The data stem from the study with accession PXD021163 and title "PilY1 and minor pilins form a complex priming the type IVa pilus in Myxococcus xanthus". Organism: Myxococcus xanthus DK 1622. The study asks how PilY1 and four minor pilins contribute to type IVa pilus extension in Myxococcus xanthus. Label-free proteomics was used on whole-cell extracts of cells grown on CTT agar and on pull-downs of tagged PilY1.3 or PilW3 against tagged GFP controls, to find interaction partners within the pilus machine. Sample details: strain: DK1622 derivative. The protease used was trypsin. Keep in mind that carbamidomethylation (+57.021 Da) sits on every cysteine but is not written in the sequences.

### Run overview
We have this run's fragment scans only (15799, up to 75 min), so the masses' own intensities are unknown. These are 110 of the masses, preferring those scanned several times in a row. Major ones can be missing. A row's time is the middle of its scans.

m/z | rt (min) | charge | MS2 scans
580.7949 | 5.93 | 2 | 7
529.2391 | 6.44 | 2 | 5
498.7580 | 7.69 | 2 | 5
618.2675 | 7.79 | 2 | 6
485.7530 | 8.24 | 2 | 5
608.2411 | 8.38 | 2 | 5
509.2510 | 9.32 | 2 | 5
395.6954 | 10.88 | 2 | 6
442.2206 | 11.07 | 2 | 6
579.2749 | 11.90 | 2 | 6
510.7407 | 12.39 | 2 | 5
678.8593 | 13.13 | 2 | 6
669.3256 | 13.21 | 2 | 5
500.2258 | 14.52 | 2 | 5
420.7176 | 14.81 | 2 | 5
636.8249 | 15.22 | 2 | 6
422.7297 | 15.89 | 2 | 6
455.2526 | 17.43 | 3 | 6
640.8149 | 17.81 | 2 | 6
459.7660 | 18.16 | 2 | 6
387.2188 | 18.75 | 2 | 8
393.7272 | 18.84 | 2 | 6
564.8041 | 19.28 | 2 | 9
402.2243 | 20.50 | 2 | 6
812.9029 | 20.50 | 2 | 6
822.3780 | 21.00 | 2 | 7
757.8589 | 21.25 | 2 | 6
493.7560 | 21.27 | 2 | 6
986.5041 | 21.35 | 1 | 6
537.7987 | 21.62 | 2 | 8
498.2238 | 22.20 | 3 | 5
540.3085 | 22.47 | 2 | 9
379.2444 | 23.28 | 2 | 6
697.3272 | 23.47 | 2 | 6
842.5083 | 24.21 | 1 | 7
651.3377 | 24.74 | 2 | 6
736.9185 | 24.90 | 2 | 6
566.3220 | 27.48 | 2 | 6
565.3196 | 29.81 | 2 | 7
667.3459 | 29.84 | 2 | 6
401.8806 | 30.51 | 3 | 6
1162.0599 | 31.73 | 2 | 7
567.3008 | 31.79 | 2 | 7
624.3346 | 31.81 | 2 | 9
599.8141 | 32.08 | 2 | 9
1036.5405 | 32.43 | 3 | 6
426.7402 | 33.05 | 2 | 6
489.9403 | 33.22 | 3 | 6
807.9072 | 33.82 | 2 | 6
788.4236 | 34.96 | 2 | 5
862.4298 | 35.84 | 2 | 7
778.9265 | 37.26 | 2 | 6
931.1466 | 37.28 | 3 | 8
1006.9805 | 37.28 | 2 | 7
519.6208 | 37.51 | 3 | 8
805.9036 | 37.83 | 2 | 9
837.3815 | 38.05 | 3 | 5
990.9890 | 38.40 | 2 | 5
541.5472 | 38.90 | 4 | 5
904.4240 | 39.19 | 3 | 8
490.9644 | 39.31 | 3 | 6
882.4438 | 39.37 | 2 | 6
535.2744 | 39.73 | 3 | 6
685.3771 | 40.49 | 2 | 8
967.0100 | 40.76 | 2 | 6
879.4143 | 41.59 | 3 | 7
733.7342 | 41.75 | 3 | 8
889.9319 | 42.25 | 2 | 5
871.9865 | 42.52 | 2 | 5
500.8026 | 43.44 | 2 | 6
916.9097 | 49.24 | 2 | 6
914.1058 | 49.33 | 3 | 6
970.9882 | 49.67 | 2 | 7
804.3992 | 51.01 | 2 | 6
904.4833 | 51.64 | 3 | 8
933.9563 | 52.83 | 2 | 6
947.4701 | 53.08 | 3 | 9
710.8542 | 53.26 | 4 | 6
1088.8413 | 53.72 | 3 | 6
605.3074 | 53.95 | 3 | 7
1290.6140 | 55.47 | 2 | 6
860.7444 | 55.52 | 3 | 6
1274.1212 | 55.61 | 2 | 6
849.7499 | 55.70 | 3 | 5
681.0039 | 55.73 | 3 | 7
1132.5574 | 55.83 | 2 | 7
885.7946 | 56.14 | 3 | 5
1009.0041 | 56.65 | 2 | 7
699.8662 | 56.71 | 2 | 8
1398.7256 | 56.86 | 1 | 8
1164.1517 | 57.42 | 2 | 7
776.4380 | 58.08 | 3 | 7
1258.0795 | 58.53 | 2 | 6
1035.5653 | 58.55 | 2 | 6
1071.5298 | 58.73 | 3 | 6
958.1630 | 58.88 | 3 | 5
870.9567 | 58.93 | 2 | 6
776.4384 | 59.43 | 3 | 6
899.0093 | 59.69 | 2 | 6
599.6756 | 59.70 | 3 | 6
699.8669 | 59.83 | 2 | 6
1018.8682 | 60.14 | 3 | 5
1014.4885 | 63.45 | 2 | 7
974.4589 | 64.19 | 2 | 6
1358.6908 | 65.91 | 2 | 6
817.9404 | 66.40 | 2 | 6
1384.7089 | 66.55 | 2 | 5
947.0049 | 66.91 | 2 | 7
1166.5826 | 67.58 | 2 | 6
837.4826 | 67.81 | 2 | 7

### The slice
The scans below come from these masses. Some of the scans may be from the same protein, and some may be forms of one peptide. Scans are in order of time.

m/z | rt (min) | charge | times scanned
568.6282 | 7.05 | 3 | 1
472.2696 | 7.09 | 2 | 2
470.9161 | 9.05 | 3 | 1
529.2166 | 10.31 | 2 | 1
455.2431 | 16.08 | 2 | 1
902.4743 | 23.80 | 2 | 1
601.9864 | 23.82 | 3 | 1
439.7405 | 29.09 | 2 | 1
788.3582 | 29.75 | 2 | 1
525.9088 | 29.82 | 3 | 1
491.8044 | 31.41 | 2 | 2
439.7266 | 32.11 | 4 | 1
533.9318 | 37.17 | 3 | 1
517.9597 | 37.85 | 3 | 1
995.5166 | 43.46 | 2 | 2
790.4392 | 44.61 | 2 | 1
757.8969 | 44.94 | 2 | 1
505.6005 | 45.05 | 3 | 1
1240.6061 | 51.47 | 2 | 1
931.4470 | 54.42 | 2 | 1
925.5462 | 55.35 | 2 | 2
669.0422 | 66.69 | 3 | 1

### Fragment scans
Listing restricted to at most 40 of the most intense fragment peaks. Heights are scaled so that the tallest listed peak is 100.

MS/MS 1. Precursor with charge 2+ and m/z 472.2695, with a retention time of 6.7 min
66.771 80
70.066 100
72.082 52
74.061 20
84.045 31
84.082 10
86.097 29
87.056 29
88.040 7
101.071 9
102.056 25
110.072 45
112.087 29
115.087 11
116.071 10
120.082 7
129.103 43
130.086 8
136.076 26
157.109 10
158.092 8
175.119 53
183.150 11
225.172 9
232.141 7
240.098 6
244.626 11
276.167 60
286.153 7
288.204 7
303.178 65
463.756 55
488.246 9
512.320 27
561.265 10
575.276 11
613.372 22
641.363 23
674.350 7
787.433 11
Peak identities:
m/z 84.045: imm(E-H2O)
m/z 86.097: imm(L/I)
m/z 101.071: imm(Q)
m/z 102.056: imm(E)
m/z 112.087: imm(R-NH3)
m/z 157.109: y1-H2O
m/z 158.092: y1-NH3
m/z 175.119: y1
m/z 286.153: y2-NH3
m/z 303.178: y2
m/z 463.756: prec-NH3^2
m/z 512.320: b4
m/z 561.265: y4
m/z 613.372: a5
m/z 641.363: b5
m/z 674.350: y5
m/z 787.433: y6
Proposed sequence: RILEEQR [firm]

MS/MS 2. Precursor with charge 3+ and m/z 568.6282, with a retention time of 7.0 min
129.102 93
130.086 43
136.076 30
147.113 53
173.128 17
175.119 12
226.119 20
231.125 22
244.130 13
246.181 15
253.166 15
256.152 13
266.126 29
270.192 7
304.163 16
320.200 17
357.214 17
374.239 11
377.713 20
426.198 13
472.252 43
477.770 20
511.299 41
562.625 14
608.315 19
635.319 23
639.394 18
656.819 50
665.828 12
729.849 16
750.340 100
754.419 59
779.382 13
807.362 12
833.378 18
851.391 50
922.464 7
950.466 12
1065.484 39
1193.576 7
Peak identities:
m/z 129.102: y1-H2O
m/z 130.086: y1-NH3
m/z 136.076: imm(Y)
m/z 147.113: y1
m/z 244.130: int DK
m/z 246.181: y2
m/z 253.166: b2-NH3
m/z 256.152: y4^2
m/z 266.126: int HQ
m/z 270.192: b2
m/z 320.200: y5^2
m/z 357.214: y3-NH3
m/z 374.239: y3
m/z 377.713: y6^2
m/z 426.198: b7^2
m/z 472.252: b4
m/z 477.770: y8^2
m/z 511.299: y4
m/z 562.625: prec-H2O^3
m/z 635.319: b5
m/z 639.394: y5
m/z 656.819: b11-H2O^2
m/z 665.828: b11^2
m/z 729.849: b12^2
m/z 750.340: b6
m/z 754.419: y6
m/z 779.382: b13^2
m/z 833.378: b7-H2O
m/z 851.391: b7
m/z 922.464: a8
m/z 950.466: b8
m/z 1065.484: b9
m/z 1193.576: b10
Proposed sequence: LRSDYDTVDKHQVK [firm]

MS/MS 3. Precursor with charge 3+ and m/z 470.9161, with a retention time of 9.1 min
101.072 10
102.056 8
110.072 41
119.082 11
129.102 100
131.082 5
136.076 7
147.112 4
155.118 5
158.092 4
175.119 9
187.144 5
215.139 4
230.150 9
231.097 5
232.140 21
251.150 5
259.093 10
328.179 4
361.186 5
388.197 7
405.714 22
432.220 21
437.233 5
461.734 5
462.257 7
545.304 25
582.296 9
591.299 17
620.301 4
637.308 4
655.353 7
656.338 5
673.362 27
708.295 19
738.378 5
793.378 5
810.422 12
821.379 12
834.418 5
Peak identities:
m/z 101.072: imm(Q)
m/z 102.056: imm(E)
m/z 110.072: imm(H)
m/z 158.092: y1-NH3
m/z 175.119: y1
m/z 230.150: b2
m/z 231.097: int EE-CO
m/z 232.140: y2
m/z 251.150: int IH
m/z 259.093: int EE
m/z 328.179: y6-H2O^2
m/z 361.186: y3
m/z 405.714: y7^2
m/z 432.220: y4
m/z 437.233: y11^3
m/z 462.257: y8^2
m/z 545.304: y5
m/z 582.296: y10-H2O^2
m/z 591.299: y10^2
m/z 655.353: y11^2
m/z 656.338: y6-NH3
m/z 673.362: y6
m/z 738.378: b6
m/z 810.422: y7
Proposed sequence: TKEEIHQLAEGR [firm]

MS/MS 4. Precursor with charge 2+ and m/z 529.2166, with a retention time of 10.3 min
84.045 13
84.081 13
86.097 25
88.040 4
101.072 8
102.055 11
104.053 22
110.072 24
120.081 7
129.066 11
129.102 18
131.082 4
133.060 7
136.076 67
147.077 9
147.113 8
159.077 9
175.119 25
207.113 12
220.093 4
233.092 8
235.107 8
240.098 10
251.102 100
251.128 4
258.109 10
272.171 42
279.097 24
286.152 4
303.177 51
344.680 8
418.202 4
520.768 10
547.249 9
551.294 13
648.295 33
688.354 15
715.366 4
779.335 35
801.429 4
Peak identities:
m/z 84.045: imm(E-H2O)
m/z 88.040: a1
m/z 101.072: imm(Q)
m/z 102.055: imm(E)
m/z 104.053: imm(M)
m/z 136.076: imm(Y)
m/z 175.119: y1
m/z 251.102: a2
m/z 279.097: b2
m/z 286.152: y2-NH3
m/z 303.177: y2
m/z 418.202: y3
m/z 547.249: y4
m/z 648.295: y5
m/z 779.335: y6
Proposed sequence: DYMTEDQR [firm]

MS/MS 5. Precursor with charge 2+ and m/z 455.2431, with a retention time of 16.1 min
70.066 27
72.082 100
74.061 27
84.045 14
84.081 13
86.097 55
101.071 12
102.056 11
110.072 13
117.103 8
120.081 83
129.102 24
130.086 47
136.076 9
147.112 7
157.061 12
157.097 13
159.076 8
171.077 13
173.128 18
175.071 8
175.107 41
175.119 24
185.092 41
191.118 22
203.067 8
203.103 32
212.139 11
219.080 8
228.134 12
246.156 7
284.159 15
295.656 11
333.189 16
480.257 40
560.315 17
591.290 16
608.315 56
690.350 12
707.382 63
Peak identities:
m/z 70.066: imm(P)
m/z 74.061: imm(T)
m/z 86.097: imm(L/I)
m/z 110.072: imm(H)
m/z 185.092: y2-H2O
m/z 203.103: y2
m/z 228.134: b2
m/z 690.350: b7-NH3
m/z 707.382: b7
Proposed sequence: NLGHTLASP [good]

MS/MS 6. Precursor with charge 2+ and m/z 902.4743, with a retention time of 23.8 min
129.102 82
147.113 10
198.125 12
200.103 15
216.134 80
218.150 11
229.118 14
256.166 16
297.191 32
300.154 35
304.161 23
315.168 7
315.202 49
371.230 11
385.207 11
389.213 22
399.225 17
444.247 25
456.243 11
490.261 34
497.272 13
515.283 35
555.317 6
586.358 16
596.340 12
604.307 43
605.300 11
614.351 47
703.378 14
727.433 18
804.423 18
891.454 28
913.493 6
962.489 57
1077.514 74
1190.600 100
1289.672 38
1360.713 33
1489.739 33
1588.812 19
Peak identities:
m/z 129.102: y1-H2O
m/z 147.113: y1
m/z 198.125: b2-H2O
m/z 216.134: b2
m/z 218.150: y2
m/z 229.118: int VE
m/z 297.191: b3-H2O
m/z 300.154: int VEA
m/z 315.168: y3-NH3
m/z 315.202: b3
m/z 389.213: y4
m/z 399.225: int VEAV
m/z 444.247: b4
m/z 490.261: y5
m/z 497.272: b5-H2O
m/z 515.283: b5
m/z 586.358: a6
m/z 596.340: b6-H2O
m/z 604.307: y6
m/z 614.351: b6
m/z 703.378: y7
m/z 727.433: b7
m/z 804.423: y8
m/z 891.454: y9
m/z 913.493: b9
m/z 962.489: y10
m/z 1077.514: y11
m/z 1190.600: y12
m/z 1289.672: y13
m/z 1360.713: y14
m/z 1489.739: y15
m/z 1588.812: y16
Proposed sequence: SKVEAVLDASTVNTGNAK [firm]

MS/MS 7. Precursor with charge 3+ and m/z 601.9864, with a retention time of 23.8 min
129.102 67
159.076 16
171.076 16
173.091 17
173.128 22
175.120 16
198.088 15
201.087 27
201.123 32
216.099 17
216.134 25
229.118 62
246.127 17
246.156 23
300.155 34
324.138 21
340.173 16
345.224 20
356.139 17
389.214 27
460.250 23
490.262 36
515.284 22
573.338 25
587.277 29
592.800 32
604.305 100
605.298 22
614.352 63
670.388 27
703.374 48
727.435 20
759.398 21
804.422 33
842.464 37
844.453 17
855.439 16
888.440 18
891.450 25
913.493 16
The same neutral mass as scan 6, in a different charge state and at about the same time. The peaks in common include scan 6's b7, b9, y4, y5, y6, y7, y8 and y9.
Peak identities:
m/z 129.102: y1-H2O
m/z 159.076: int AS
m/z 173.091: int EA-CO
m/z 198.088: int NT-H2O
m/z 201.087: int EA
m/z 201.123: y2-NH3
m/z 216.099: int NT
m/z 216.134: b2
m/z 229.118: int VE
m/z 300.155: int VEA
m/z 389.214: y4
m/z 490.262: y5
m/z 515.284: b5
m/z 587.277: y6-NH3
m/z 604.305: y6
m/z 614.352: b6
m/z 703.374: y7
m/z 727.435: b7
m/z 804.422: y8
m/z 842.464: b8
m/z 891.450: y9
m/z 913.493: b9
Proposed sequence: SKVEAVLDASTVNTGNAK [firm]

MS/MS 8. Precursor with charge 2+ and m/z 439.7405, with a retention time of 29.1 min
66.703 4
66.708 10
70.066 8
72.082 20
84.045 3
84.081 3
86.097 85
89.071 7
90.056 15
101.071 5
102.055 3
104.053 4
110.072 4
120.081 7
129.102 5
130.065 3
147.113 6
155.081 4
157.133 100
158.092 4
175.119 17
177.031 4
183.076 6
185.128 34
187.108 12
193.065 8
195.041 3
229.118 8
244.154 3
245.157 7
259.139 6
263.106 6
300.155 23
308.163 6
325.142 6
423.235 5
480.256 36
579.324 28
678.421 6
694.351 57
Peak identities:
m/z 72.082: imm(V)
m/z 86.097: imm(L/I)
m/z 120.081: imm(F)
m/z 157.133: a2
m/z 158.092: y1-NH3
m/z 175.119: y1
m/z 185.128: b2
m/z 229.118: int LD
m/z 259.139: y2-NH3
m/z 300.155: b3
m/z 423.235: y3
m/z 480.256: y4
m/z 579.324: y5
m/z 694.351: y6
Proposed sequence: ALDVGFTR [firm]

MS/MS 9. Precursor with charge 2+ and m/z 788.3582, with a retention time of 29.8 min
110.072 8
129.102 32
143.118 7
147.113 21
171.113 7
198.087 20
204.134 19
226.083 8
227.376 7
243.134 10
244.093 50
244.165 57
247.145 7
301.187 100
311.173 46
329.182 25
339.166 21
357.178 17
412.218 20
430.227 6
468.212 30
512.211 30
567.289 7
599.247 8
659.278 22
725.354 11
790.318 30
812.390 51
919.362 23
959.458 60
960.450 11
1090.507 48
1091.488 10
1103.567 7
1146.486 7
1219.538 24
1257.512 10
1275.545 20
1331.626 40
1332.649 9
Peak identities:
m/z 110.072: imm(H)
m/z 129.102: y1-H2O
m/z 143.118: int GL-CO
m/z 147.113: y1
m/z 171.113: int GL
m/z 204.134: y2
m/z 226.083: b3-H2O
m/z 243.134: int LE
m/z 244.093: b3
m/z 301.187: y3
m/z 329.182: a4
m/z 339.166: b4-H2O
m/z 357.178: b4
m/z 412.218: y4-H2O
m/z 430.227: y4
m/z 468.212: b5-H2O
m/z 567.289: y5
m/z 599.247: b6-H2O
m/z 725.354: y7
m/z 812.390: y8
m/z 959.458: y9
m/z 1090.507: y10
m/z 1146.486: b11
m/z 1219.538: y11
m/z 1257.512: b12-H2O
m/z 1275.545: b12
Proposed sequence: EGGLEMFSSAHEPGK [firm]

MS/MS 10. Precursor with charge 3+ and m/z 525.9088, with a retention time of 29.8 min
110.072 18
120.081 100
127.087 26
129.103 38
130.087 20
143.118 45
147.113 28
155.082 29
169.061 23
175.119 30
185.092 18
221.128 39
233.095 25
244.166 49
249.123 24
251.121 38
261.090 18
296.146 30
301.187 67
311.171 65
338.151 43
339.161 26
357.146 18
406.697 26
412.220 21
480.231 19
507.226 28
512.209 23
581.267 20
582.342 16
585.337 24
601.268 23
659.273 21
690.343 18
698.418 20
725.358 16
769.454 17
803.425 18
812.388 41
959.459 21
The same neutral mass as scan 9, in a different charge state and at about the same time. The peaks in common include that scan's y1, y3, y7, y8 and y9.
Peak identities:
m/z 110.072: imm(H)
m/z 120.081: imm(F)
m/z 129.103: y1-H2O
m/z 130.087: y1-NH3
m/z 147.113: y1
m/z 169.061: b2-H2O
m/z 301.187: y3
m/z 406.697: y8^2
m/z 412.220: y4-H2O
m/z 480.231: y9^2
m/z 601.268: y11-H2O^2
m/z 725.358: y7
m/z 812.388: y8
m/z 959.459: y9
Proposed sequence: EGGLEMFSSAHEPGK [good]

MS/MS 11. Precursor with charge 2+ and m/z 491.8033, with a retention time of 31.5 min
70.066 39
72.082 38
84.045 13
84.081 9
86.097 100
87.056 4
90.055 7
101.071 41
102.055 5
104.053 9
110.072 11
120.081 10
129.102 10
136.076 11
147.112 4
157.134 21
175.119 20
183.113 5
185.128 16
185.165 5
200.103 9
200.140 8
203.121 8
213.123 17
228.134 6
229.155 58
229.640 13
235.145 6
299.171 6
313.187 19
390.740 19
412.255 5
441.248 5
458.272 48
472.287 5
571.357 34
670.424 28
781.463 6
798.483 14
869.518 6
Peak identities:
m/z 70.066: imm(P)
m/z 72.082: imm(V)
m/z 84.045: imm(Q-NH3)
m/z 86.097: imm(L/I)
m/z 101.071: imm(Q)
m/z 157.134: a2
m/z 175.119: y1
m/z 185.128: b2
m/z 200.103: int AQ
m/z 200.140: int QV-CO
m/z 228.134: int QV
m/z 229.640: y4^2
m/z 299.171: int AQV
m/z 313.187: b3
m/z 390.740: y7-H2O^2
m/z 412.255: b4
m/z 441.248: y4-NH3
m/z 458.272: y4
m/z 571.357: y5
m/z 670.424: y6
m/z 781.463: y7-NH3
m/z 798.483: y7
m/z 869.518: y8
Proposed sequence: LAQVLPSVR [firm]

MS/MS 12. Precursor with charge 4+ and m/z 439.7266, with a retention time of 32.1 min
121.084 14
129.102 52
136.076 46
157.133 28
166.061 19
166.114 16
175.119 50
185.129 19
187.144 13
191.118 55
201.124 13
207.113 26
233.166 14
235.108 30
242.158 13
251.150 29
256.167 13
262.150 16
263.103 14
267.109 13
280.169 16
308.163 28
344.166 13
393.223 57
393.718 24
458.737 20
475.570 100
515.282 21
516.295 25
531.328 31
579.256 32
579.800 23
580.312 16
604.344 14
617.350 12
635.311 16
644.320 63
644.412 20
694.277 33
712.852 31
Peak identities:
m/z 166.114: y2^2
m/z 175.119: y1
m/z 191.118: a2
m/z 251.150: int IH
m/z 267.109: int HE
m/z 280.169: y4^2
m/z 458.737: y7^2
m/z 475.570: y11^3
m/z 515.282: y8^2
m/z 579.800: y9^2
m/z 635.311: y10-H2O^2
m/z 644.320: y10^2
m/z 712.852: y11^2
Proposed sequence: AFIHEELMPEVERR [firm]

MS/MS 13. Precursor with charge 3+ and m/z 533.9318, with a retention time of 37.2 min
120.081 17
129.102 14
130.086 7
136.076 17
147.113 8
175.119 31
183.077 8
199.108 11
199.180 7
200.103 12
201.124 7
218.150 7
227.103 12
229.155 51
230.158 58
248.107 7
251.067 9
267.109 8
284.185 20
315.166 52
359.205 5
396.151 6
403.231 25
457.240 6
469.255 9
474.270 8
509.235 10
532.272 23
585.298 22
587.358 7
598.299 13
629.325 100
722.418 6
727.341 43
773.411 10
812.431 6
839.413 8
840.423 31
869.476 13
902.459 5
Peak identities:
m/z 120.081: imm(F)
m/z 175.119: y1
m/z 199.108: int PE-CO
m/z 227.103: int PE
m/z 267.109: int HE
m/z 315.166: y5^2
m/z 396.151: int HEE
m/z 403.231: y3
m/z 469.255: b4
m/z 509.235: int IHEE
m/z 532.272: y4
m/z 598.299: b5
m/z 629.325: y5
m/z 727.341: b6
m/z 812.431: a7
m/z 840.423: b7
Proposed sequence: AFIHEELMPEVER [firm]
Looks chimeric with: NKLNDLEDALQQAK [z=3] - y1 147.113, y2 218.150, y4 474.270, b5 585.298, y7 773.411, y8 902.459

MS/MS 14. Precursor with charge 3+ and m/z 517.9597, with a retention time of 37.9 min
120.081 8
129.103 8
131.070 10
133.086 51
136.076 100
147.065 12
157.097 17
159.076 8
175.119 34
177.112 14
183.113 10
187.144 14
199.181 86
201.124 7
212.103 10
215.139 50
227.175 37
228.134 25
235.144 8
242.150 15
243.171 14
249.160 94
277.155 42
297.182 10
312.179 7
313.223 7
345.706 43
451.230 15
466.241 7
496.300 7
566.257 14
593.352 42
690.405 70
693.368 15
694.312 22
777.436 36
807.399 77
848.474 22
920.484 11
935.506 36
Peak identities:
m/z 129.103: int VG-CO
m/z 136.076: imm(Y)
m/z 157.097: int VG
m/z 159.076: int SA
m/z 175.119: y1
m/z 183.113: int LS-H2O
m/z 201.124: int LS
m/z 228.134: int VGA
m/z 242.150: int GAL
m/z 249.160: a2
m/z 277.155: b2
m/z 297.182: y5^2
m/z 312.179: y2
m/z 345.706: y6^2
m/z 496.300: y4
m/z 593.352: y5
m/z 690.405: y6
m/z 777.436: y7
m/z 848.474: y8
m/z 935.506: y9
Proposed sequence: LYVGALSASPPALHR [firm]

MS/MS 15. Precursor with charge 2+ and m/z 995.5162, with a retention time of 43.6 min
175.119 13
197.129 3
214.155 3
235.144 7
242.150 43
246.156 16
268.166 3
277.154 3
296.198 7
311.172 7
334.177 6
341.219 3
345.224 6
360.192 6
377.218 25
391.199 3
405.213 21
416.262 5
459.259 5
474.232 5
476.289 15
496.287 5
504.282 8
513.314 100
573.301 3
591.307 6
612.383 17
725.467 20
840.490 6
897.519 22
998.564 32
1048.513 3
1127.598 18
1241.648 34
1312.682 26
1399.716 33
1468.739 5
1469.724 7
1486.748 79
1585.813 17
Peak identities:
m/z 175.119: y1
m/z 197.129: int VP
m/z 214.155: a3
m/z 242.150: b3
m/z 246.156: y2
m/z 268.166: int VPA
m/z 277.154: int LY
m/z 334.177: int GLY
m/z 345.224: y3
m/z 377.218: a4
m/z 405.213: b4
m/z 416.262: y4
m/z 476.289: a5
m/z 496.287: y5-NH3
m/z 504.282: b5
m/z 513.314: y5
m/z 573.301: b6-H2O
m/z 591.307: b6
m/z 612.383: y6
m/z 725.467: y7
m/z 840.490: y8
m/z 897.519: y9
m/z 998.564: y10
m/z 1127.598: y11
m/z 1241.648: y12
m/z 1312.682: y13
m/z 1399.716: y14
m/z 1468.739: y15-H2O
m/z 1469.724: y15-NH3
m/z 1486.748: y15
m/z 1585.813: y16
Proposed sequence: AGLYVSSANETGDIVPAVAR [firm]

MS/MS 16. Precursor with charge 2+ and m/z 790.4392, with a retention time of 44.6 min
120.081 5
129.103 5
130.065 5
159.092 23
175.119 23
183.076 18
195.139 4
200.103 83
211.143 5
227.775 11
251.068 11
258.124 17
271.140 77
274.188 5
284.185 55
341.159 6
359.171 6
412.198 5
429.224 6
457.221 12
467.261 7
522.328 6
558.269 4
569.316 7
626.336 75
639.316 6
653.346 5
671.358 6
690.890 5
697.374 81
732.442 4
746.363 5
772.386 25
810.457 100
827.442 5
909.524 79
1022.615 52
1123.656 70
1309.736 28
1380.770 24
Peak identities:
m/z 159.092: imm(W)
m/z 175.119: y1
m/z 183.076: b2-NH3
m/z 200.103: b2
m/z 258.124: int AW
m/z 271.140: b3
m/z 274.188: y2
m/z 341.159: int AWT-H2O
m/z 359.171: int AWT
m/z 429.224: a4
m/z 457.221: b4
m/z 558.269: b5
m/z 569.316: y5
m/z 626.336: y6
m/z 653.346: b6-H2O
m/z 671.358: b6
m/z 690.890: y13^2
m/z 697.374: y7
m/z 810.457: y8
m/z 909.524: y9
m/z 1022.615: y10
m/z 1123.656: y11
m/z 1309.736: y12
m/z 1380.770: y13
Proposed sequence: AQAWTLVLAGGTHVR [firm]

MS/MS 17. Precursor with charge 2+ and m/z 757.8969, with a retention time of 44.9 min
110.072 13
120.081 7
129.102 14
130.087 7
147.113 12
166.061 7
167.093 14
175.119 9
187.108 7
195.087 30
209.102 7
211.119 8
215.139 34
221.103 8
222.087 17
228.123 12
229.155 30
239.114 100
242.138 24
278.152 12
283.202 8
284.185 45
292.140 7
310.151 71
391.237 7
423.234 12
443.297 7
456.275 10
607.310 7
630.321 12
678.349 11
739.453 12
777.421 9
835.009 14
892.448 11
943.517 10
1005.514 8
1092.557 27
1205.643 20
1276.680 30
Peak identities:
m/z 110.072: imm(H)
m/z 129.102: y1-H2O
m/z 130.087: y1-NH3
m/z 147.113: y1
m/z 209.102: int HA
m/z 211.119: a2
m/z 221.103: b2-H2O
m/z 239.114: b2
m/z 278.152: y2
m/z 292.140: b3-H2O
m/z 310.151: b3
m/z 391.237: y3
m/z 423.234: b4
m/z 607.310: y5
m/z 678.349: y6
m/z 777.421: y7
m/z 892.448: y8
m/z 1092.557: y10
m/z 1205.643: y11
m/z 1276.680: y12
Proposed sequence: THALSIDVASELMK [firm]

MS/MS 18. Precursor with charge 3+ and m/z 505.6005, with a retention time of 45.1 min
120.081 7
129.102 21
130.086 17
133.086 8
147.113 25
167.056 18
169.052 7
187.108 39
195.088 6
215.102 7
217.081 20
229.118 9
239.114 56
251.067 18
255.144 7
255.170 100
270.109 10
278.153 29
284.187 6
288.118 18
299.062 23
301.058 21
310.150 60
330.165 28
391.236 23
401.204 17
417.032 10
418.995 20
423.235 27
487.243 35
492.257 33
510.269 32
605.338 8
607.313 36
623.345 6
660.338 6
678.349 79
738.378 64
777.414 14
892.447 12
Same neutral mass as scan 17, in a different charge state and at about the same time. Recurring here: scan 17's b4, y1, y2, y3, y5, y6, y7 and y8.
Peak identities:
m/z 129.102: y1-H2O
m/z 130.086: y1-NH3
m/z 147.113: y1
m/z 187.108: int DV-CO
m/z 215.102: int DV
m/z 217.081: int SE
m/z 229.118: int ID
m/z 239.114: b2
m/z 270.109: int ASE-H2O
m/z 278.153: y2
m/z 288.118: int ASE
m/z 310.150: b3
m/z 330.165: int SEL
m/z 391.236: y3
m/z 401.204: int ASEL
m/z 423.235: b4
m/z 492.257: b5-H2O
m/z 510.269: b5
m/z 605.338: b6-H2O
m/z 607.313: y5
m/z 623.345: b6
m/z 660.338: y6-H2O
m/z 678.349: y6
m/z 738.378: b7
m/z 777.414: y7
m/z 892.447: y8
Proposed sequence: THALSIDVASELMK [firm]

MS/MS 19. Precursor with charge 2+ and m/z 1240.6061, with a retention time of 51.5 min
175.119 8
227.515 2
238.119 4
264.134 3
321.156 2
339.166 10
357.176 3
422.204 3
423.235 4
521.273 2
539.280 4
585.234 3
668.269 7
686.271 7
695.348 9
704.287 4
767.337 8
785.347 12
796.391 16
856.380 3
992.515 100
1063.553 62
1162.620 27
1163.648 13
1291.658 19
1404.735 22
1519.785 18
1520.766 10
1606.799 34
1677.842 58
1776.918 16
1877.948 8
Peak identities:
m/z 175.119: y1
m/z 357.176: int TGPT
m/z 423.235: y3
m/z 585.234: b6-H2O
m/z 686.271: b7-H2O
m/z 695.348: y7
m/z 704.287: b7
m/z 785.347: b8-H2O
m/z 796.391: y8
m/z 856.380: b9-H2O
m/z 992.515: y10
m/z 1063.553: y11
m/z 1162.620: y12
m/z 1291.658: y13
m/z 1404.735: y14
m/z 1519.785: y15
m/z 1606.799: y16
m/z 1677.842: y17
m/z 1776.918: y18
m/z 1877.948: y19
Proposed sequence: DMTGPTTVASDLEVAPVTGGSATFR [firm]

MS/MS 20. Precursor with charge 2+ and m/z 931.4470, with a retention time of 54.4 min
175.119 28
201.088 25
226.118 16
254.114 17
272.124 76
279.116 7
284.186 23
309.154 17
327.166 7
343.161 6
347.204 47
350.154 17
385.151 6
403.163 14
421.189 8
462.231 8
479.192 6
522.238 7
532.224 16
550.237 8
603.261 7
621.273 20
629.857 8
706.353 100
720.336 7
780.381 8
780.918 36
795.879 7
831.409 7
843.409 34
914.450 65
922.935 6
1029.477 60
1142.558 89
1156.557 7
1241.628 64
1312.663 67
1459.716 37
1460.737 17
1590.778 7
Peak identities:
m/z 175.119: y1
m/z 201.088: b2
m/z 254.114: b3-H2O
m/z 272.124: b3
m/z 279.116: int MF
m/z 347.204: y3
m/z 350.154: int AMF
m/z 385.151: b4-H2O
m/z 403.163: b4
m/z 421.189: int AAMF
m/z 462.231: y4
m/z 522.238: a5
m/z 532.224: b5-H2O
m/z 550.237: b5
m/z 603.261: b6-H2O
m/z 621.273: b6
m/z 706.353: y6
m/z 720.336: b7
m/z 831.409: y15^2
m/z 843.409: y7
m/z 914.450: y8
m/z 922.935: prec-NH3^2
m/z 1029.477: y9
m/z 1142.558: y10
m/z 1156.557: b11
m/z 1241.628: y11
m/z 1312.663: y12
m/z 1590.778: y14
Proposed sequence: EAAMFAVLDAHPFDATR [firm]

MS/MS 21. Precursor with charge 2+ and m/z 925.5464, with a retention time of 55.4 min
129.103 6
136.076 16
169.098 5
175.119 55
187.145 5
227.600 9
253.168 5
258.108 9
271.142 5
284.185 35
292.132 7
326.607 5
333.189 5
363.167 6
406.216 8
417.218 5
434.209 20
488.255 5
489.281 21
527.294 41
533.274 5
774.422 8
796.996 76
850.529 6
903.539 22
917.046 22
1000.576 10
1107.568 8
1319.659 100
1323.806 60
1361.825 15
Peak identities:
m/z 175.119: y1
m/z 258.108: b3
m/z 489.281: y4
m/z 527.294: b5
m/z 796.996: y14^2
m/z 850.529: b8
m/z 917.046: prec-NH3^2
m/z 1000.576: y9
m/z 1323.806: y12
m/z 1361.825: b13
Proposed sequence: AGELRPLIIVGIENTVR [fair] / AGELRPLILVGIENTVR [speculative]
Looks chimeric with: AAYGAVPDALAALGYDSAR [z=2] - y3 333.189, b4 363.167, b6 533.274, y13 1319.659

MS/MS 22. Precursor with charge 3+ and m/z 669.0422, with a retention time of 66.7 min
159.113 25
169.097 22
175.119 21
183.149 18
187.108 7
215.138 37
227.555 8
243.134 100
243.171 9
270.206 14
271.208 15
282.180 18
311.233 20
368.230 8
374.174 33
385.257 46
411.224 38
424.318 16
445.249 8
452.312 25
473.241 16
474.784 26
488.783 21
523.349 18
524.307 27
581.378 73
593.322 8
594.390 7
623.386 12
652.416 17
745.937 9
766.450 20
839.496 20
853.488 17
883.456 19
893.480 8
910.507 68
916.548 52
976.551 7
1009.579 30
Peak identities:
m/z 169.097: int PA
m/z 175.119: y1
m/z 215.138: a2
m/z 243.134: b2
m/z 282.180: int PAL
m/z 368.230: y3-NH3
m/z 374.174: b3
m/z 385.257: y3
m/z 411.224: int PALE
m/z 445.249: a4
m/z 473.241: b4
m/z 524.307: int PALEL
m/z 581.378: y5
m/z 652.416: y6
m/z 766.450: y7
m/z 853.488: y8
m/z 883.456: b8
m/z 893.480: y9-NH3
m/z 910.507: y9
m/z 1009.579: y10
Proposed sequence: LEMVPALELVGSNAPVPIR [firm]

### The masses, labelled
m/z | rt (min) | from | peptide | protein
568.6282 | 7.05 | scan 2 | LRSDYDTVDKHQVK | Lipoprotein (Q1CY79)
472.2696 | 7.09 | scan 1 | RILEEQR | Uncharacterized protein (Q1DDV2)
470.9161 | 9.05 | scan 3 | TKEEIHQLAEGR | sppA
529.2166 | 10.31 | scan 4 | DYMTEDQR | Hydrolase, CocE/NonD family (Q1D5T1)
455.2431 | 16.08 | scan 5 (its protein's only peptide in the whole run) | NLGHTLASP | Acetyltransferase, GNAT family (Q1DBN5) (rests on one peptide)
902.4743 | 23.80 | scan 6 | SKVEAVLDASTVNTGNAK | YceI-like family protein (Q1D009)
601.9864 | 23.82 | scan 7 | SKVEAVLDASTVNTGNAK | YceI-like family protein (Q1D009)
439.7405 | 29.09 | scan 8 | ALDVGFTR | Uncharacterized protein (Q1DDV2)
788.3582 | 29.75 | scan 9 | EGGLEMFSSAHEPGK | Uncharacterized protein (Q1DDV2)
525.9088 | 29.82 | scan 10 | EGGLEMFSSAHEPGK | Uncharacterized protein (Q1DDV2)
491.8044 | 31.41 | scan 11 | LAQVLPSVR | Uncharacterized protein (Q1DDV2)
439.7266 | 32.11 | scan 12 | AFIHEELMPEVERR | Esterase (Q1CZI2)
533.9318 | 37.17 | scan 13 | AFIHEELMPEVER | Esterase (Q1CZI2)
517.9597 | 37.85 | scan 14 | LYVGALSASPPALHR | Uncharacterized protein (Q1DDV2)
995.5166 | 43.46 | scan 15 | AGLYVSSANETGDIVPAVAR | Esterase (Q1CZI2)
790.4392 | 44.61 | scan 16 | AQAWTLVLAGGTHVR | Uncharacterized protein (Q1DDV2)
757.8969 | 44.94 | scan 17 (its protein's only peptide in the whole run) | THALSIDVASELMK | secE (rests on one peptide)
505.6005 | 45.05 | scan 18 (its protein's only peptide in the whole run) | THALSIDVASELMK | secE (rests on one peptide)
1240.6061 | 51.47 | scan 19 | DMTGPTTVASDLEVAPVTGGSATFR | Esterase (Q1CZI2)
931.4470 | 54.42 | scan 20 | EAAMFAVLDAHPFDATR | Uncharacterized protein (Q1DDV2)
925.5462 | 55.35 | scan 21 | AGELRPLIIVGIENTVR (I or L uncertain) | Esterase (Q1CZI2)
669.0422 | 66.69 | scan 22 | LEMVPALELVGSNAPVPIR | Uncharacterized protein (Q1DDV2)

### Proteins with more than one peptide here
- Scans 1, 8, 9, 10, 11, 14, 16, 20 and 22: 8 peptides of Uncharacterized protein (MXAN_0910, Q1DDV2). These scans cover residues 57-63, 70-84, 134-150, 199-217, 379-393, 410-426 and 478-492 of its 507 residues.
- Scans 12, 13, 15, 19 and 21: 5 peptides of Esterase (MXAN_6056, Q1CZI2). These scans cover residues 102-118, 121-159 and 222-241 of its 292 residues.